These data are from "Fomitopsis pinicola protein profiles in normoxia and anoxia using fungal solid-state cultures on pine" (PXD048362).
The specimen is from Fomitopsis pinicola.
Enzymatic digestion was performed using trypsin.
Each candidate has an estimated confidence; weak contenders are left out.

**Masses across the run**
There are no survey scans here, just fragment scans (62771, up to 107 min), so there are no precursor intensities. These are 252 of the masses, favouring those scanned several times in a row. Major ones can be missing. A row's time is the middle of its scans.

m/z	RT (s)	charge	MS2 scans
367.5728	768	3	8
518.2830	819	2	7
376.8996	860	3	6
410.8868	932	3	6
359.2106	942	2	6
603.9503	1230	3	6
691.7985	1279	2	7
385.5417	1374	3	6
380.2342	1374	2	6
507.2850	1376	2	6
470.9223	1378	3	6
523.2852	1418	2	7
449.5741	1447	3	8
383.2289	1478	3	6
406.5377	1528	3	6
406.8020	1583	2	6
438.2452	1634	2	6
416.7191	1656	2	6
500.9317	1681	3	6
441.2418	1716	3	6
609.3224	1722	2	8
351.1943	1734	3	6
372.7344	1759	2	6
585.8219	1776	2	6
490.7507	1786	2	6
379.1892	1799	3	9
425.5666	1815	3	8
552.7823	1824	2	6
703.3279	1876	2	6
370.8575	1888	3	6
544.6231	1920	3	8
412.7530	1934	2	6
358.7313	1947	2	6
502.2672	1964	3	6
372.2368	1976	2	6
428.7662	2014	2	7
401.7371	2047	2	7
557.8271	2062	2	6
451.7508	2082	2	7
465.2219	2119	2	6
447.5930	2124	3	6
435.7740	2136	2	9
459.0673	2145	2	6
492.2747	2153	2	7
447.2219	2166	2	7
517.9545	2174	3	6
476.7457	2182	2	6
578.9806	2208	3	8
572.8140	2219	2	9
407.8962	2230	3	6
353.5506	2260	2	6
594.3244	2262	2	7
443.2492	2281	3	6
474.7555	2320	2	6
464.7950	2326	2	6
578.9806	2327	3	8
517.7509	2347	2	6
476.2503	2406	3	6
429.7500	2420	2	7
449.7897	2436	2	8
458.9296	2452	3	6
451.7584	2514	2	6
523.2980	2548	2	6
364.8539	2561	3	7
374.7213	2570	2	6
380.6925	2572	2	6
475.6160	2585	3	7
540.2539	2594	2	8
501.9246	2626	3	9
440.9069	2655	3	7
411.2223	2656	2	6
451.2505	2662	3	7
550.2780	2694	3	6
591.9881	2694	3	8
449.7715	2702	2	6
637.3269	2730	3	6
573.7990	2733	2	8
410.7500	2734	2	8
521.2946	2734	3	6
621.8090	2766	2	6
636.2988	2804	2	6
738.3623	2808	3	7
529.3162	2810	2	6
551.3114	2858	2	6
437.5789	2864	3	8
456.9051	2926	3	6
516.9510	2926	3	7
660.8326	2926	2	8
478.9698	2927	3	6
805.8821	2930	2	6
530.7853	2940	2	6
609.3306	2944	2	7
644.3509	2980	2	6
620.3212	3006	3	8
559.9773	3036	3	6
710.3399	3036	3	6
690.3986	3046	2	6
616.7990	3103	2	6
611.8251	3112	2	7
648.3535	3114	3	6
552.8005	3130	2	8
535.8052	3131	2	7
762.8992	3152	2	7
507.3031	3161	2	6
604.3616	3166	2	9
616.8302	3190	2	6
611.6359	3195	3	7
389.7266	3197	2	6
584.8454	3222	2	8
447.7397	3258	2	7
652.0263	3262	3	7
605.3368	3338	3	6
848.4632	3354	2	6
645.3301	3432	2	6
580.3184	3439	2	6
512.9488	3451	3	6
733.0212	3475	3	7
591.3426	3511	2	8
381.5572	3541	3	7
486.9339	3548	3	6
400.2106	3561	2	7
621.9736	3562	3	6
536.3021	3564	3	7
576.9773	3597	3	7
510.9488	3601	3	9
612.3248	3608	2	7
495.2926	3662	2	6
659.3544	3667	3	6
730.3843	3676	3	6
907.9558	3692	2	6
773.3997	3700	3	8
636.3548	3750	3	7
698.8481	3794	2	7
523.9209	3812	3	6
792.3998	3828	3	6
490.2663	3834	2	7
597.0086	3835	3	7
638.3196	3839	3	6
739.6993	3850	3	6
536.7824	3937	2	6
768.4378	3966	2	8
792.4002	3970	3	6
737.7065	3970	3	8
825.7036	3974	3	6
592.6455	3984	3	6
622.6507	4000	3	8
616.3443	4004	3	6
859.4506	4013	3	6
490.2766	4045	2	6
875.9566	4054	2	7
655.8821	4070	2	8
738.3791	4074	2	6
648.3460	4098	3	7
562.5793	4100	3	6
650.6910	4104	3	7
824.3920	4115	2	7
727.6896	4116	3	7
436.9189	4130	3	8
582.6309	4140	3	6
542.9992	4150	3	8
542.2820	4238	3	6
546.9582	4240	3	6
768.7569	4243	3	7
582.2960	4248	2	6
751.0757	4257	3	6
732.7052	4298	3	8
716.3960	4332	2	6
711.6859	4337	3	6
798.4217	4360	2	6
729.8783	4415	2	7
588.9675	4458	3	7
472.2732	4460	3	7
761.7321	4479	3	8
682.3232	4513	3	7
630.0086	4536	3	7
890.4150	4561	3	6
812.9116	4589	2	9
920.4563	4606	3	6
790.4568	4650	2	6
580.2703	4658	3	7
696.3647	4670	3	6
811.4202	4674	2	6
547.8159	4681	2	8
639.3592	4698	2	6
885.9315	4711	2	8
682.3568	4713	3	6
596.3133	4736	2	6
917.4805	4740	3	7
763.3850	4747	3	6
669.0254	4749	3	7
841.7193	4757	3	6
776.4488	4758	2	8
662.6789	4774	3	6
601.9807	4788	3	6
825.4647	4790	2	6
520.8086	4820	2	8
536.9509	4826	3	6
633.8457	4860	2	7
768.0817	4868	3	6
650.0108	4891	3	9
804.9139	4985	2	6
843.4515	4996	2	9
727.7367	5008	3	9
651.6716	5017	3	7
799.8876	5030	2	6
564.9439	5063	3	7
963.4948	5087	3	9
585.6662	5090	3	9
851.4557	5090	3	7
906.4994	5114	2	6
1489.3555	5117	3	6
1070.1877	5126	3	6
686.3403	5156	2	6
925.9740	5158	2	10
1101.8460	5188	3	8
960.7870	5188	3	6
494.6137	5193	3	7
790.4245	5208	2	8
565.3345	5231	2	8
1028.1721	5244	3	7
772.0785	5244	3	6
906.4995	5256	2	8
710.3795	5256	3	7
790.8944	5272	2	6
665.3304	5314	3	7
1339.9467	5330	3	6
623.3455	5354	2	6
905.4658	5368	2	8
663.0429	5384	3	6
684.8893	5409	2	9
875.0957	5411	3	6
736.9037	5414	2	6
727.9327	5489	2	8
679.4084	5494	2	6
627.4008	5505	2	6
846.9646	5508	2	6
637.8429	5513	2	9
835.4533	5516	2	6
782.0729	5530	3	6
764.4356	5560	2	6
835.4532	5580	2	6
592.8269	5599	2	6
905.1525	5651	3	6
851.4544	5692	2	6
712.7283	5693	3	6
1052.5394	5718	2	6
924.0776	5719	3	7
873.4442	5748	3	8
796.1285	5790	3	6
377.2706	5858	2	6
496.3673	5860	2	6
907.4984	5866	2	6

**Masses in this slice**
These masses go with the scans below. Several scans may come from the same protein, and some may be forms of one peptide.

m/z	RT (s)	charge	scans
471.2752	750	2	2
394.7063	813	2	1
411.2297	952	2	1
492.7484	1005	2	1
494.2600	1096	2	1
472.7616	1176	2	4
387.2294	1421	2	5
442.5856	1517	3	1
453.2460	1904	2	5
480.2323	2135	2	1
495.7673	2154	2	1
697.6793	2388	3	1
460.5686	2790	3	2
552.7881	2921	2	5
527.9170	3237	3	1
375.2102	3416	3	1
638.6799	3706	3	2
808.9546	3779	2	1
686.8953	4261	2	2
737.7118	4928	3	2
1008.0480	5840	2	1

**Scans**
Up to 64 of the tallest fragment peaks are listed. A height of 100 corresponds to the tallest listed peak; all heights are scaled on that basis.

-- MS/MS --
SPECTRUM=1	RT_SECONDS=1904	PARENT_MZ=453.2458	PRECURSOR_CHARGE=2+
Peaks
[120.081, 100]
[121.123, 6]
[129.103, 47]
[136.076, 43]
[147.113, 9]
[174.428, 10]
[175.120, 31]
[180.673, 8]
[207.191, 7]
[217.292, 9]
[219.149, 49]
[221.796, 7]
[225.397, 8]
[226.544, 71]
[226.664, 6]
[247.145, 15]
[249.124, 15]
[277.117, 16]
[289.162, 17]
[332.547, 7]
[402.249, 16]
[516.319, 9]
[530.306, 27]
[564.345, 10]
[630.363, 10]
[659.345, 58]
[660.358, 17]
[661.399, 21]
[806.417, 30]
Proposed sequence: VFEQLGGR
Conf.: 0.99
From: Nuclear pore protein (FOMPIDRAFT_1051823, S8E3S0, Fomitopsis schrenkii)
Fragment matches: y1+ (175.120); y3+ (289.162); y4+ (402.249); y5+ (530.306); y6+ (659.345); y7+ (806.417); b2+ (247.145); a2+ (219.149); int. FE-CO (249.124); int. FE (277.117); imm(F) (120.081)

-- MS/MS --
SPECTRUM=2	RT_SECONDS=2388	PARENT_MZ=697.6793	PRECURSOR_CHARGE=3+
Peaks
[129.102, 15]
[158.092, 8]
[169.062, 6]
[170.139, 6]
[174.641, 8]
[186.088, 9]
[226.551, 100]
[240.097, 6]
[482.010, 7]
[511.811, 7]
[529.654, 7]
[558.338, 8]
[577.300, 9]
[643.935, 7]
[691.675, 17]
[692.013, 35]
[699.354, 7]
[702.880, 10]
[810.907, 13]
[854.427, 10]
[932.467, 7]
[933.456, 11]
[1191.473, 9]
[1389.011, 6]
Proposed sequence: QPGTSTDNDRANYLLAQAR
Conf.: 0.90
From: Nuclear pore protein (FOMPIDRAFT_1051823, S8E3S0, Fomitopsis schrenkii)
Fragment matches: y5+ (558.338); y12++ (702.880); y14++ (810.907); y15++ (854.427); y17++ (933.456); y1-NH3+ (158.092); p-H2O+++ (691.675); p-NH3+++ (692.013)

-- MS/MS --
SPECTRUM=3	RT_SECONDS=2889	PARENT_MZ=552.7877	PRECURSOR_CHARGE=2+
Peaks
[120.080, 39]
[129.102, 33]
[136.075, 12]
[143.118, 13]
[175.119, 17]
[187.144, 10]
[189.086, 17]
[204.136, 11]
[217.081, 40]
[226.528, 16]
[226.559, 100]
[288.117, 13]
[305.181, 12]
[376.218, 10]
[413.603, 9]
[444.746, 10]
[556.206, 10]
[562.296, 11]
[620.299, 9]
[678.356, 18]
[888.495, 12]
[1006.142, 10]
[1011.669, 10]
Proposed sequence: TDAAALWATGK
Conf.: 0.99
From: Homoaconitase, mitochondrial (FOMPIDRAFT_1024945, S8FGY8, Fomitopsis schrenkii)
Fragment matches: y2+ (204.136); y3+ (305.181); y4+ (376.218); y5+ (562.296); y9+ (888.495); y9++ (444.746); b2+ (217.081); b3+ (288.117); y1-H2O+ (129.102); a2+ (189.086)

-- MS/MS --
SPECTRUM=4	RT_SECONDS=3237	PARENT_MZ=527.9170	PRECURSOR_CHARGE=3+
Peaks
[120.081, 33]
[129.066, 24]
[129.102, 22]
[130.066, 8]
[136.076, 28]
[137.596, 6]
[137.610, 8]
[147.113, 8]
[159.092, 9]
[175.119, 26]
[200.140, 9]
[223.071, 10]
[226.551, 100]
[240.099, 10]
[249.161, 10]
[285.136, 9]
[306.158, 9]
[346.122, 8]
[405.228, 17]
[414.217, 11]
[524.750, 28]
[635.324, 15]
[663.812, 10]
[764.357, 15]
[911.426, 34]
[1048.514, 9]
Proposed sequence: EQYIHFETEVMR
Conf.: 0.99
From: Citrate synthase (FOMPIDRAFT_133217, S8E8T8, Fomitopsis schrenkii)
Fragment matches: y1+ (175.119); y2+ (306.158); y3+ (405.228); y5+ (635.324); y6+ (764.357); y7+ (911.426); b8++ (524.750); b2-H2O+ (240.099); int. HF (285.136); imm(F) (120.081); imm(Y) (136.076)

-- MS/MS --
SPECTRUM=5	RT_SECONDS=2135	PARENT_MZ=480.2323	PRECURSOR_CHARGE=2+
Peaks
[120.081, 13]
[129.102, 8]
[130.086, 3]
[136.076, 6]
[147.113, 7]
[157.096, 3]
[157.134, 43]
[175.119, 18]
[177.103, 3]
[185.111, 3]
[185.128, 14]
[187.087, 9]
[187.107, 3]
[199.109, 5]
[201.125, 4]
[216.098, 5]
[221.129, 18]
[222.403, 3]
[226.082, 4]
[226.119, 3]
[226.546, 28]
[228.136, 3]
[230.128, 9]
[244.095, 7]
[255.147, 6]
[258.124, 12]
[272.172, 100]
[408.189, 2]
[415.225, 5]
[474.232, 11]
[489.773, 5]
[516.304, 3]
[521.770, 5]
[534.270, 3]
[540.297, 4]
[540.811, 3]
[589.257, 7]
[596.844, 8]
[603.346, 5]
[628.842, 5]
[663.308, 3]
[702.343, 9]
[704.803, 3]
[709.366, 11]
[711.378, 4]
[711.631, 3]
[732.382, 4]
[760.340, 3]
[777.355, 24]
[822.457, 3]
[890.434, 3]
Proposed sequence: AWIDSPDR
Conf.: 0.85
Next best: AWIDSDPR, 0.05
Two adjacent residues could be the other way round.
From: Nuclear pore protein (FOMPIDRAFT_1051823, S8E3S0, Fomitopsis schrenkii)
Fragment matches under the best match: y1+ (175.119); y4+ (474.232); y5+ (589.257); y6+ (702.343); b2+ (258.124); a2+ (230.128)

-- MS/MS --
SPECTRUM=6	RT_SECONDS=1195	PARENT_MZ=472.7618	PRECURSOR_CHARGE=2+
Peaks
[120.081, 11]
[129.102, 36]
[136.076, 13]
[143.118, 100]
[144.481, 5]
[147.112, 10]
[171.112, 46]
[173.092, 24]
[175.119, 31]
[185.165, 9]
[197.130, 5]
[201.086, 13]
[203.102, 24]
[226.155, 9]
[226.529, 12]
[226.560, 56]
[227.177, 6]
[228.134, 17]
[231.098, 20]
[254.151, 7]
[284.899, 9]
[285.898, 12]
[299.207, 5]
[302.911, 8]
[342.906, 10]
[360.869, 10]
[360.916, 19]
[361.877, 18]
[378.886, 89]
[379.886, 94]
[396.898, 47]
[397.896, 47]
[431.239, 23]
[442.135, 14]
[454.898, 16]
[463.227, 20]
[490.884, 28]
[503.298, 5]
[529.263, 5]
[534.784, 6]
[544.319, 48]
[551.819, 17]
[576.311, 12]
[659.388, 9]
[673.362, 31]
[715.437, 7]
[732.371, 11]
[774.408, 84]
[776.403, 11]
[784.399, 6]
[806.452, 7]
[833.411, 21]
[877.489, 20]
Proposed sequence: AVTELNAAR
Conf.: 0.99
From: Nuclear pore protein (FOMPIDRAFT_1051823, S8E3S0, Fomitopsis schrenkii)
Fragment matches: y1+ (175.119); y4+ (431.239); y5+ (544.319); y6+ (673.362); y7+ (774.408); b2+ (171.112); b3-H2O+ (254.151); a2+ (143.118)

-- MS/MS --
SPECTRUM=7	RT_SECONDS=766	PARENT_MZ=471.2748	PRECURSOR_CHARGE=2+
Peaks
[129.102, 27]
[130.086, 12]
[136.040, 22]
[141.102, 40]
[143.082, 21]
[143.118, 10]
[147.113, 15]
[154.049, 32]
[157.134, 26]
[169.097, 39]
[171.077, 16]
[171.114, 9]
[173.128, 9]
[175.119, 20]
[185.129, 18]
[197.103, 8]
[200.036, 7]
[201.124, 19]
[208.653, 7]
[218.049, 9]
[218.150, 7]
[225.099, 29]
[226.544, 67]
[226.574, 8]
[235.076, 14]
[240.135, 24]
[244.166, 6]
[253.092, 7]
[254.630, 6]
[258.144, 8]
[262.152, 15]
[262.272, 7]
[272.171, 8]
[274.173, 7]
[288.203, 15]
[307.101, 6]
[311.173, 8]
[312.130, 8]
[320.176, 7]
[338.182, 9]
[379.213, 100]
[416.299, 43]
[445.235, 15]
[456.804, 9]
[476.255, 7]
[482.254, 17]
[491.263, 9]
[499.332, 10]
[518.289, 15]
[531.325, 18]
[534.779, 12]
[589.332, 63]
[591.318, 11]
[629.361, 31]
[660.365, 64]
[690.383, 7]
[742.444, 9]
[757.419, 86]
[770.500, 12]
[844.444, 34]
Proposed sequence: IAPAAATQAK
Conf.: 0.99
From: Homoaconitase, mitochondrial (FOMPIDRAFT_1024945, S8FGY8, Fomitopsis schrenkii)
Fragment matches: y1+ (147.113); y2+ (218.150); y5+ (518.289); y6+ (589.332); y7+ (660.365); y8+ (757.419); y8++ (379.213); b2+ (185.129); y1-H2O+ (129.102); y1-NH3+ (130.086); y2-NH3+ (201.124); a2+ (157.134); int. APA (240.135); int. APAA (311.173)

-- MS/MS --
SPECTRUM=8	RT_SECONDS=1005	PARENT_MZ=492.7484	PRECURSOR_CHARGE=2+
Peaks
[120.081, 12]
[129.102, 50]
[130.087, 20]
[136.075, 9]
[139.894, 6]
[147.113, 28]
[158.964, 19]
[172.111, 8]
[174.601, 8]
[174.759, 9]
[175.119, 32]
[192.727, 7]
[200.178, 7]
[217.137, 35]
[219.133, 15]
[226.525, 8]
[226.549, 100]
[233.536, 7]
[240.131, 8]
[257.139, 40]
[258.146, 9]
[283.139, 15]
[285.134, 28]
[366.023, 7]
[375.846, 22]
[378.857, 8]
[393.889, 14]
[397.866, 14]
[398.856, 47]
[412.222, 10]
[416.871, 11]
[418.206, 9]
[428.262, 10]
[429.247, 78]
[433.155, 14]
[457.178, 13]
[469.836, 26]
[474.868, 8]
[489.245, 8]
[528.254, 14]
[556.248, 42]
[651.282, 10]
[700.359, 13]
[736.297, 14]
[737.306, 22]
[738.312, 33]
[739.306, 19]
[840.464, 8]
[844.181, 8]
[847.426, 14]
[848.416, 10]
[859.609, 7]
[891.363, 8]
Proposed sequence: HFDGVPGQK
Conf.: 0.99
From: Nuclear pore protein (FOMPIDRAFT_1051823, S8E3S0, Fomitopsis schrenkii)
Fragment matches: y1+ (147.113); y4+ (429.247); y7+ (700.359); y8+ (847.426); b2+ (285.134); b4+ (457.178); b5+ (556.248); y1-H2O+ (129.102); y1-NH3+ (130.087); y2-NH3+ (258.146); y4-NH3+ (412.222); a2+ (257.139); a5+ (528.254); int. PGQ (283.139); imm(F) (120.081)

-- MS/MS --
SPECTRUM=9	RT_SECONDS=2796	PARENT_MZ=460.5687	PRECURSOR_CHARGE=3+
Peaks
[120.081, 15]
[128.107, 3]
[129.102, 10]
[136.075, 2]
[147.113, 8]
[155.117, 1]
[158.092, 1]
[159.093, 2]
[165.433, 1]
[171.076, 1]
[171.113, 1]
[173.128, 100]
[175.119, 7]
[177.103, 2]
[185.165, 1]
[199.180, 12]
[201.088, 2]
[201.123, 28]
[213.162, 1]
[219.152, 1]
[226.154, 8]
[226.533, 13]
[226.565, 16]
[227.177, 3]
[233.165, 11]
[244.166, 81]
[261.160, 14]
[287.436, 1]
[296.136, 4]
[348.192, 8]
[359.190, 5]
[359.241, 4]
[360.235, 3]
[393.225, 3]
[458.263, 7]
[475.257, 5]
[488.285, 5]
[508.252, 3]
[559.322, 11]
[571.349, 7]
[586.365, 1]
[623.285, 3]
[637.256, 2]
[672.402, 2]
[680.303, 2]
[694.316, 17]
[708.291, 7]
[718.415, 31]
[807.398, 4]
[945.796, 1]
Proposed sequence: TGHPEDALAEALR
Conf.: 0.90
From: Nuclear pore protein (FOMPIDRAFT_1051823, S8E3S0, Fomitopsis schrenkii)
Fragment matches: y1+ (175.119); y3+ (359.241); y4+ (488.285); y5+ (559.322); y6+ (672.402); b3+ (296.136); b6+ (637.256); b7+ (708.291); y1-NH3+ (158.092); a7+ (680.303)
Looks chimeric with: LLADDFAR (2+, m/z 460.75): b2+ (227.177); y3+ (393.225); y4+ (508.252); y6+ (694.316); y7+ (807.398)

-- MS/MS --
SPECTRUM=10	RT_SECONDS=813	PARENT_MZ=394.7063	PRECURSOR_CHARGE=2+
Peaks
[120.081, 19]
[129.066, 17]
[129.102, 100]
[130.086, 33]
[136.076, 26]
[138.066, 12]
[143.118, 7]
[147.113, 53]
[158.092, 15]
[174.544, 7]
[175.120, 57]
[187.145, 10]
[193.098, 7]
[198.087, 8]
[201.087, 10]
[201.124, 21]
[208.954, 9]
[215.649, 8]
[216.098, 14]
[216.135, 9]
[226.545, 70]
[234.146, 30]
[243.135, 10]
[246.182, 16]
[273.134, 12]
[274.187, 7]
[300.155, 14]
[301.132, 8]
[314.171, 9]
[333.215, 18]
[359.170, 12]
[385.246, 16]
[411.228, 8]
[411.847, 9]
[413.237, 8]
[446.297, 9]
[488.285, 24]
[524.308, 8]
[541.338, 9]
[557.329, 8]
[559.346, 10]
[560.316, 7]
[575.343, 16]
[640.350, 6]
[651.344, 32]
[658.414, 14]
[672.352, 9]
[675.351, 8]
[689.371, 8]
Proposed sequence: not identified

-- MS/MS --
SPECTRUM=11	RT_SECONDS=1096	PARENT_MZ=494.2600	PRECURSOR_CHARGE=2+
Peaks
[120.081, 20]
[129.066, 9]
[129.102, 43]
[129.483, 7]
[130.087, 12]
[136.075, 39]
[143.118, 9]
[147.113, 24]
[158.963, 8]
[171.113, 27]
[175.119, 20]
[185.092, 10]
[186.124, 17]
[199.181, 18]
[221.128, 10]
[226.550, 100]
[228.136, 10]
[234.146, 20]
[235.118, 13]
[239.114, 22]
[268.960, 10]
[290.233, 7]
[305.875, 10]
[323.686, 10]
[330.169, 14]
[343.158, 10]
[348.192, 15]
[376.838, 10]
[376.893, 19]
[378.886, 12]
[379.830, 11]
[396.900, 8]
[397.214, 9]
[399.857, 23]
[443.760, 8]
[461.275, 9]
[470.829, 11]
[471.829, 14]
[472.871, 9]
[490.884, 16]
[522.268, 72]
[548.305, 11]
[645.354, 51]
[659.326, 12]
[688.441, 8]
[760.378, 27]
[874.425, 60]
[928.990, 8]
Proposed sequence: LGGDPSISNK
Conf.: 0.99
From: Nuclear pore protein (FOMPIDRAFT_1051823, S8E3S0, Fomitopsis schrenkii)
Fragment matches: y1+ (147.113); y3+ (348.192); y4+ (461.275); y5+ (548.305); y6+ (645.354); y7+ (760.378); y9+ (874.425); b2+ (171.113); b3+ (228.136); b4+ (343.158); y1-H2O+ (129.102); y1-NH3+ (130.087); a2+ (143.118)

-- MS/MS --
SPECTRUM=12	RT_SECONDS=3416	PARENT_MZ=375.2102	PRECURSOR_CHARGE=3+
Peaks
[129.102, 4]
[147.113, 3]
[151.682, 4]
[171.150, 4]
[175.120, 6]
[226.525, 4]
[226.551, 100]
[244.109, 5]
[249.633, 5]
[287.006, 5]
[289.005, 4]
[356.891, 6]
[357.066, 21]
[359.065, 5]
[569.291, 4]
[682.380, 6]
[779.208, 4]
Proposed sequence: VVGWLAHWR
Conf.: 0.90
From: Citrate synthase (FOMPIDRAFT_133217, S8E8T8, Fomitopsis schrenkii)
Fragment matches: y1+ (175.120); y3++ (249.633); y4+ (569.291); y5+ (682.380); a2+ (171.150)

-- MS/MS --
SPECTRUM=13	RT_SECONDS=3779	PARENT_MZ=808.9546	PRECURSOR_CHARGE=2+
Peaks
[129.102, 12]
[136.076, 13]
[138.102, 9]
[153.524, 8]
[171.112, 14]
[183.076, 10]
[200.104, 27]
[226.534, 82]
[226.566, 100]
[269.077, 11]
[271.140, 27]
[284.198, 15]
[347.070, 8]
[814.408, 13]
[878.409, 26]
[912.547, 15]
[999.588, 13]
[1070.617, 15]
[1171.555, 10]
Proposed sequence: AQAYLASPAVVAASAVK
Conf.: 0.90
From: Homoaconitase, mitochondrial (FOMPIDRAFT_1024945, S8FGY8, Fomitopsis schrenkii)
Fragment matches: y10+ (912.547); y11+ (999.588); y12+ (1070.617); b2+ (200.104); b3+ (271.140); y1-H2O+ (129.102); b2-NH3+ (183.076); imm(Y) (136.076)

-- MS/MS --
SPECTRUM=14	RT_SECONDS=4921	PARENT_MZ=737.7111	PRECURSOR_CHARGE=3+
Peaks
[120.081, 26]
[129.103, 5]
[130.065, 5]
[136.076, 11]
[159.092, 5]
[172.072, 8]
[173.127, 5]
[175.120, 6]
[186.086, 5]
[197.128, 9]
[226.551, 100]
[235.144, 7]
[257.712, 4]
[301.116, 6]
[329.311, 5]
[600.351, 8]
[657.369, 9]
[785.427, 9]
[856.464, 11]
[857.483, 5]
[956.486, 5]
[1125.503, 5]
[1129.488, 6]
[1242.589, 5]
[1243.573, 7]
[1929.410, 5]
Proposed sequence: NGEWEDRIELIAGQPVWAK
Conf.: 0.90
From: Nuclear pore protein (FOMPIDRAFT_1051823, S8E3S0, Fomitopsis schrenkii)
Fragment matches: y5+ (600.351); y7+ (785.427); y8+ (856.464); b2+ (172.072); b3+ (301.116); b9+ (1129.488); b10+ (1242.589); y1-H2O+ (129.103); imm(W) (159.092)

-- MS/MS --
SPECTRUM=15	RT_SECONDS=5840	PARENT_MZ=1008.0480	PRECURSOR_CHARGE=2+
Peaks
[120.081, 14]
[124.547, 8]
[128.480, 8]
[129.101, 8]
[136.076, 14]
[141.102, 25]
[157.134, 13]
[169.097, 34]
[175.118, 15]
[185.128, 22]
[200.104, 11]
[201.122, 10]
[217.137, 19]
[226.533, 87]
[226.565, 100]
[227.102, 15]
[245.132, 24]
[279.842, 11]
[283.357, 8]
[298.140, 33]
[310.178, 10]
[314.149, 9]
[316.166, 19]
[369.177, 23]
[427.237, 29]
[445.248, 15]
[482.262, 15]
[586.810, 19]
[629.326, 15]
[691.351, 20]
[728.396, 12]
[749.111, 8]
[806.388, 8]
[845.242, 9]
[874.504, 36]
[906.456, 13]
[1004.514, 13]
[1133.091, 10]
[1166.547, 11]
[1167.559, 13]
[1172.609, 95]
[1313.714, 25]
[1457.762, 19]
Proposed sequence: MLISIGSPENVPAFIEAVK
Conf.: 0.90
From: Citrate synthase (FOMPIDRAFT_133217, S8E8T8, Fomitopsis schrenkii)
Fragment matches: y8+ (874.504); y12+ (1313.714); y14+ (1457.762); b2+ (245.132); b4+ (445.248); y1-H2O+ (129.101); b4-H2O+ (427.237); a2+ (217.137); imm(F) (120.081)

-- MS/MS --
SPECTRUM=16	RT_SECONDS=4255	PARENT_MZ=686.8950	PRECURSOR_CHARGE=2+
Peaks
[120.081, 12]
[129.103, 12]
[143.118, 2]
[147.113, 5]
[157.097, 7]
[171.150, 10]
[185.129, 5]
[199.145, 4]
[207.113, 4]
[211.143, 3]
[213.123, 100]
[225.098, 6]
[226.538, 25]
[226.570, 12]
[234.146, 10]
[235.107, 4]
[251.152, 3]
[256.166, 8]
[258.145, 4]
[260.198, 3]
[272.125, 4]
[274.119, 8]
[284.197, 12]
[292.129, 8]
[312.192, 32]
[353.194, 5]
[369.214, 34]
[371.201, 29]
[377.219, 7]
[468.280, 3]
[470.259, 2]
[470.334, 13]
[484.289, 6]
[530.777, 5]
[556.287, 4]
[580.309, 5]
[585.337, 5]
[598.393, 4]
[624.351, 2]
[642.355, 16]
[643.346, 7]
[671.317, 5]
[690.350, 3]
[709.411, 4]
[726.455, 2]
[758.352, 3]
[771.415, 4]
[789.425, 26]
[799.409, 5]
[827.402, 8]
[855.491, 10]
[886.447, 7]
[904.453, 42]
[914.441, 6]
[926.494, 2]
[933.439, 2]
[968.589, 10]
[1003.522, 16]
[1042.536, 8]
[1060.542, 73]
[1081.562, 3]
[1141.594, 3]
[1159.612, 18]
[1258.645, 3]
Proposed sequence: FSGLIEQGAPLLK
Conf.: 0.90
From: Nuclear pore protein (FOMPIDRAFT_1051823, S8E3S0, Fomitopsis schrenkii)
Fragment matches: y1+ (147.113); y2+ (260.198); y4+ (470.334); y6+ (598.393); y7+ (726.455); y8+ (855.491); y9+ (968.589); b2+ (235.107); b3+ (292.129); y1-H2O+ (129.103); y7-NH3+ (709.411); b3-H2O+ (274.119); b9-NH3+ (886.447); a2+ (207.113); imm(F) (120.081)

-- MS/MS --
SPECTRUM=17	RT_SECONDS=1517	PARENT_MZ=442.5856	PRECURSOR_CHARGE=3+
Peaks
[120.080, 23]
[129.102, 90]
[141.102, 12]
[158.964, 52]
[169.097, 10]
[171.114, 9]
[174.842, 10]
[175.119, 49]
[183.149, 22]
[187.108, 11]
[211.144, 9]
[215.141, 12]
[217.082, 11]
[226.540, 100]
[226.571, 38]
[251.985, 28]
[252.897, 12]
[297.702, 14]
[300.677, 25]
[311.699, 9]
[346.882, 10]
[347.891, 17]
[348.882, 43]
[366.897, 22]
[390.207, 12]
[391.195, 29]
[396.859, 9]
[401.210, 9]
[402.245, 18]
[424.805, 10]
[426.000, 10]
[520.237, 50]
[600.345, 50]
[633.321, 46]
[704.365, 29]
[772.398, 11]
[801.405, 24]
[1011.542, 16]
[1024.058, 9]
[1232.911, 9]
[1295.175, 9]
Proposed sequence: VSKPLPALESER
Conf.: 0.99
From: Homoaconitase, mitochondrial (FOMPIDRAFT_1024945, S8FGY8, Fomitopsis schrenkii)
Fragment matches: y1+ (175.119); y3+ (391.195); y4+ (520.237); y5+ (633.321); y6+ (704.365); y7+ (801.405); y7++ (401.210); y9+ (1011.542); b2+ (187.108); b6++ (311.699); b2-H2O+ (169.097)

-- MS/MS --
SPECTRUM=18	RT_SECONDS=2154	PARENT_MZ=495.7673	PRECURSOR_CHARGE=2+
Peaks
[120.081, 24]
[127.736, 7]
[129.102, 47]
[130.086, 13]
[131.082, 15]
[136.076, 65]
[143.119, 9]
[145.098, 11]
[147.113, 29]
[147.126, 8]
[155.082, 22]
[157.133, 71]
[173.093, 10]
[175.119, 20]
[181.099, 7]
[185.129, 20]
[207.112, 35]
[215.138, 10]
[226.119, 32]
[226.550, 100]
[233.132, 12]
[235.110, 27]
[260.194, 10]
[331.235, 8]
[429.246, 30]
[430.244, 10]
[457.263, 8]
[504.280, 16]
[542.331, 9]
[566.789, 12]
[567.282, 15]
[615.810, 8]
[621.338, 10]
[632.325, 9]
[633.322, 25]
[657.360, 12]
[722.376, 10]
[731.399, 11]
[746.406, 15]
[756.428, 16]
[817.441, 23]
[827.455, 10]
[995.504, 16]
Proposed sequence: YAVDLPQGK
Conf.: 0.99
From: Homoaconitase, mitochondrial (FOMPIDRAFT_1024945, S8FGY8, Fomitopsis schrenkii)
Fragment matches: y1+ (147.113); y4+ (429.246); y5+ (542.331); y6+ (657.360); y7+ (756.428); y8+ (827.455); b2+ (235.110); y1-H2O+ (129.102); y1-NH3+ (130.086); a2+ (207.112); imm(Y) (136.076)
Looks chimeric with: ATALESLER (2+, m/z 495.27): b2+ (173.093); y1+ (175.119); y4+ (504.280); y5+ (633.322); y6+ (746.406); y7+ (817.441)

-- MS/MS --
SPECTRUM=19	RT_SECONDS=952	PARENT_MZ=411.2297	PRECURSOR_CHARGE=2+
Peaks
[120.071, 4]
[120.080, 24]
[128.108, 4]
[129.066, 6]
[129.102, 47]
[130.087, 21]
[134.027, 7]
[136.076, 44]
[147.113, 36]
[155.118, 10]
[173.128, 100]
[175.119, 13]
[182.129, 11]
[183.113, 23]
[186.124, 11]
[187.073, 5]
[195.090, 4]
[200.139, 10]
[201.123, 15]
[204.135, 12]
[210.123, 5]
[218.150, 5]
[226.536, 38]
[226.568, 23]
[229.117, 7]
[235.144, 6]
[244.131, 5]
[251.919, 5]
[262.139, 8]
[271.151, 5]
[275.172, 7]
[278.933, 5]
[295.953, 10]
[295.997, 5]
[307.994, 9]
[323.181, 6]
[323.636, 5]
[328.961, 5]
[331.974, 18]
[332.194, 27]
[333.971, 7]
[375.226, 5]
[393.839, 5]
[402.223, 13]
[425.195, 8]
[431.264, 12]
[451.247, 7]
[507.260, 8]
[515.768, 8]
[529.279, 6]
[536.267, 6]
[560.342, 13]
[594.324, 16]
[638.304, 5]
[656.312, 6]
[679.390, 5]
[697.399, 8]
Proposed sequence: QVYVGAGK
Conf.: 0.99
From: Citrate synthase (FOMPIDRAFT_133217, S8E8T8, Fomitopsis schrenkii)
Fragment matches: y1+ (147.113); y2+ (204.135); y3+ (275.172); y4+ (332.194); y5+ (431.264); y6+ (594.324); y1-H2O+ (129.102); y1-NH3+ (130.087); y2-H2O+ (186.124); b2-H2O+ (210.123); b5-H2O+ (529.279); a2+ (200.139); p-H2O++ (402.223); imm(Y) (136.076)

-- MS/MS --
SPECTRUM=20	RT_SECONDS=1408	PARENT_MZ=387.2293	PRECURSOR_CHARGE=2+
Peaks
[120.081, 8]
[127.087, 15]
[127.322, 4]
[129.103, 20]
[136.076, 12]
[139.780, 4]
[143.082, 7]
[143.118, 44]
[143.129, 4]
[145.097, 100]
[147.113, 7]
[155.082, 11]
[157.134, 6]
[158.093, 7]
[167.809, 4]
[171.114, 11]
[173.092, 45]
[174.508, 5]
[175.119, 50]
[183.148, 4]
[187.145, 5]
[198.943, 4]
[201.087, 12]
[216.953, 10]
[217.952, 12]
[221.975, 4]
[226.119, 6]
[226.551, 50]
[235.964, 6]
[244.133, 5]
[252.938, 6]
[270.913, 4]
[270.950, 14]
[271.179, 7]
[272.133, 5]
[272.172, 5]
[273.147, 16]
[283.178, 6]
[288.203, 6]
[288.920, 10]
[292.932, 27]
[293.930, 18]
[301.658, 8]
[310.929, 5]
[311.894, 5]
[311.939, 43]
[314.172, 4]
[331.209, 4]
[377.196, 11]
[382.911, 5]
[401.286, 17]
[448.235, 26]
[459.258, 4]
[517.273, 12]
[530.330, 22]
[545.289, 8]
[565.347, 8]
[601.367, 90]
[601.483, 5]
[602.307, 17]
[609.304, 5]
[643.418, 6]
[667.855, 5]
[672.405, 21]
Proposed sequence: TAAEILR
Conf.: 0.99
From: Nuclear pore protein (FOMPIDRAFT_1051823, S8E3S0, Fomitopsis schrenkii)
Fragment matches: y1+ (175.119); y2+ (288.203); y3+ (401.286); y4+ (530.330); y5+ (601.367); y6+ (672.405); b2+ (173.092); y1-NH3+ (158.093); y2-NH3+ (271.179); b2-H2O+ (155.082); b3-H2O+ (226.119); a2+ (145.097); int. AA (143.082); int. AE (201.087); int. AEI (314.172)

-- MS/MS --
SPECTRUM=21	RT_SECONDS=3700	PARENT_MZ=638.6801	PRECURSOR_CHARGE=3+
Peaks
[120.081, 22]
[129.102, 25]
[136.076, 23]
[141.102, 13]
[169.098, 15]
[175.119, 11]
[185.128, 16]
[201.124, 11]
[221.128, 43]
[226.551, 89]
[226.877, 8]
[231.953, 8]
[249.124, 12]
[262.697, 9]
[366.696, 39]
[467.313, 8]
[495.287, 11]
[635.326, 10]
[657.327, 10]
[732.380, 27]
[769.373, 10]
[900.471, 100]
Proposed sequence: TFASPALAAAIPAPPEHPR
Conf.: 0.90
From: Homoaconitase, mitochondrial (FOMPIDRAFT_1024945, S8FGY8, Fomitopsis schrenkii)
Fragment matches: y1+ (175.119); y5+ (635.326); y6+ (732.380); y6++ (366.696); y8+ (900.471); b2+ (249.124); a2+ (221.128); int. PA-CO (141.102); int. PA (169.098); int. AL (185.128); imm(F) (120.081)

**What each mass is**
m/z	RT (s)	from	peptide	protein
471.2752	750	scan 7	IAPAAATQAK	Homoaconitase, mitochondrial (S8FGY8)
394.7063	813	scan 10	unassigned	-
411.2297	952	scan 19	QVYVGAGK	Citrate synthase (S8E8T8)
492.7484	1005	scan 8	HFDGVPGQK	Nuclear pore protein (S8E3S0)
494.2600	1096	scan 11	LGGDPSISNK	Nuclear pore protein (S8E3S0)
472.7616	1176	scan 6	AVTELNAAR	Nuclear pore protein (S8E3S0)
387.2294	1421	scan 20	TAAEILR	Nuclear pore protein (S8E3S0)
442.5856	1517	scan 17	VSKPLPALESER	Homoaconitase, mitochondrial (S8FGY8)
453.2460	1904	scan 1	VFEQLGGR	Nuclear pore protein (S8E3S0)
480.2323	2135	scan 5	AWIDSPDR	Nuclear pore protein (S8E3S0)
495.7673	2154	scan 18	YAVDLPQGK	Homoaconitase, mitochondrial (S8FGY8)
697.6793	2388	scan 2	QPGTSTDNDRANYLLAQAR	Nuclear pore protein (S8E3S0)
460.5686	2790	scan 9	TGHPEDALAEALR	Nuclear pore protein (S8E3S0)
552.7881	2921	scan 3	TDAAALWATGK	Homoaconitase, mitochondrial (S8FGY8)
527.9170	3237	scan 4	EQYIHFETEVMR	Citrate synthase (S8E8T8)
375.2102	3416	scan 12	VVGWLAHWR	Citrate synthase (S8E8T8)
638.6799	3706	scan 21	TFASPALAAAIPAPPEHPR	Homoaconitase, mitochondrial (S8FGY8)
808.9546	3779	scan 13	AQAYLASPAVVAASAVK	Homoaconitase, mitochondrial (S8FGY8)
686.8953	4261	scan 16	FSGLIEQGAPLLK	Nuclear pore protein (S8E3S0)
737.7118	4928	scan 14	NGEWEDRIELIAGQPVWAK	Nuclear pore protein (S8E3S0)
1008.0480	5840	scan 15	MLISIGSPENVPAFIEAVK	Citrate synthase (S8E8T8)

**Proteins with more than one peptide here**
- Scans 1, 2, 5, 6, 8, 9, 11, 14, 16 and 20: 10 peptides of Nuclear pore protein (FOMPIDRAFT_1051823, S8E3S0, Fomitopsis schrenkii). These scans cover residues 45-63, 139-146, 189-197, 311-320, 332-350, 357-369, 387-394, 479-487, 635-647 and 715-721 of its 865 residues.
- Scans 3, 7, 13, 17, 18 and 21: 6 peptides of Homoaconitase, mitochondrial (FOMPIDRAFT_1024945, S8FGY8, Fomitopsis schrenkii). These scans cover residues 40-48, 170-180, 277-295, 340-351, 456-472 and 502-511 of its 732 residues.
- Scans 4, 12, 15 and 19: 4 peptides of Citrate synthase (FOMPIDRAFT_133217, S8E8T8, Fomitopsis schrenkii). These scans cover residues 117-128, 305-323, 416-424 and 440-447 of its 473 residues.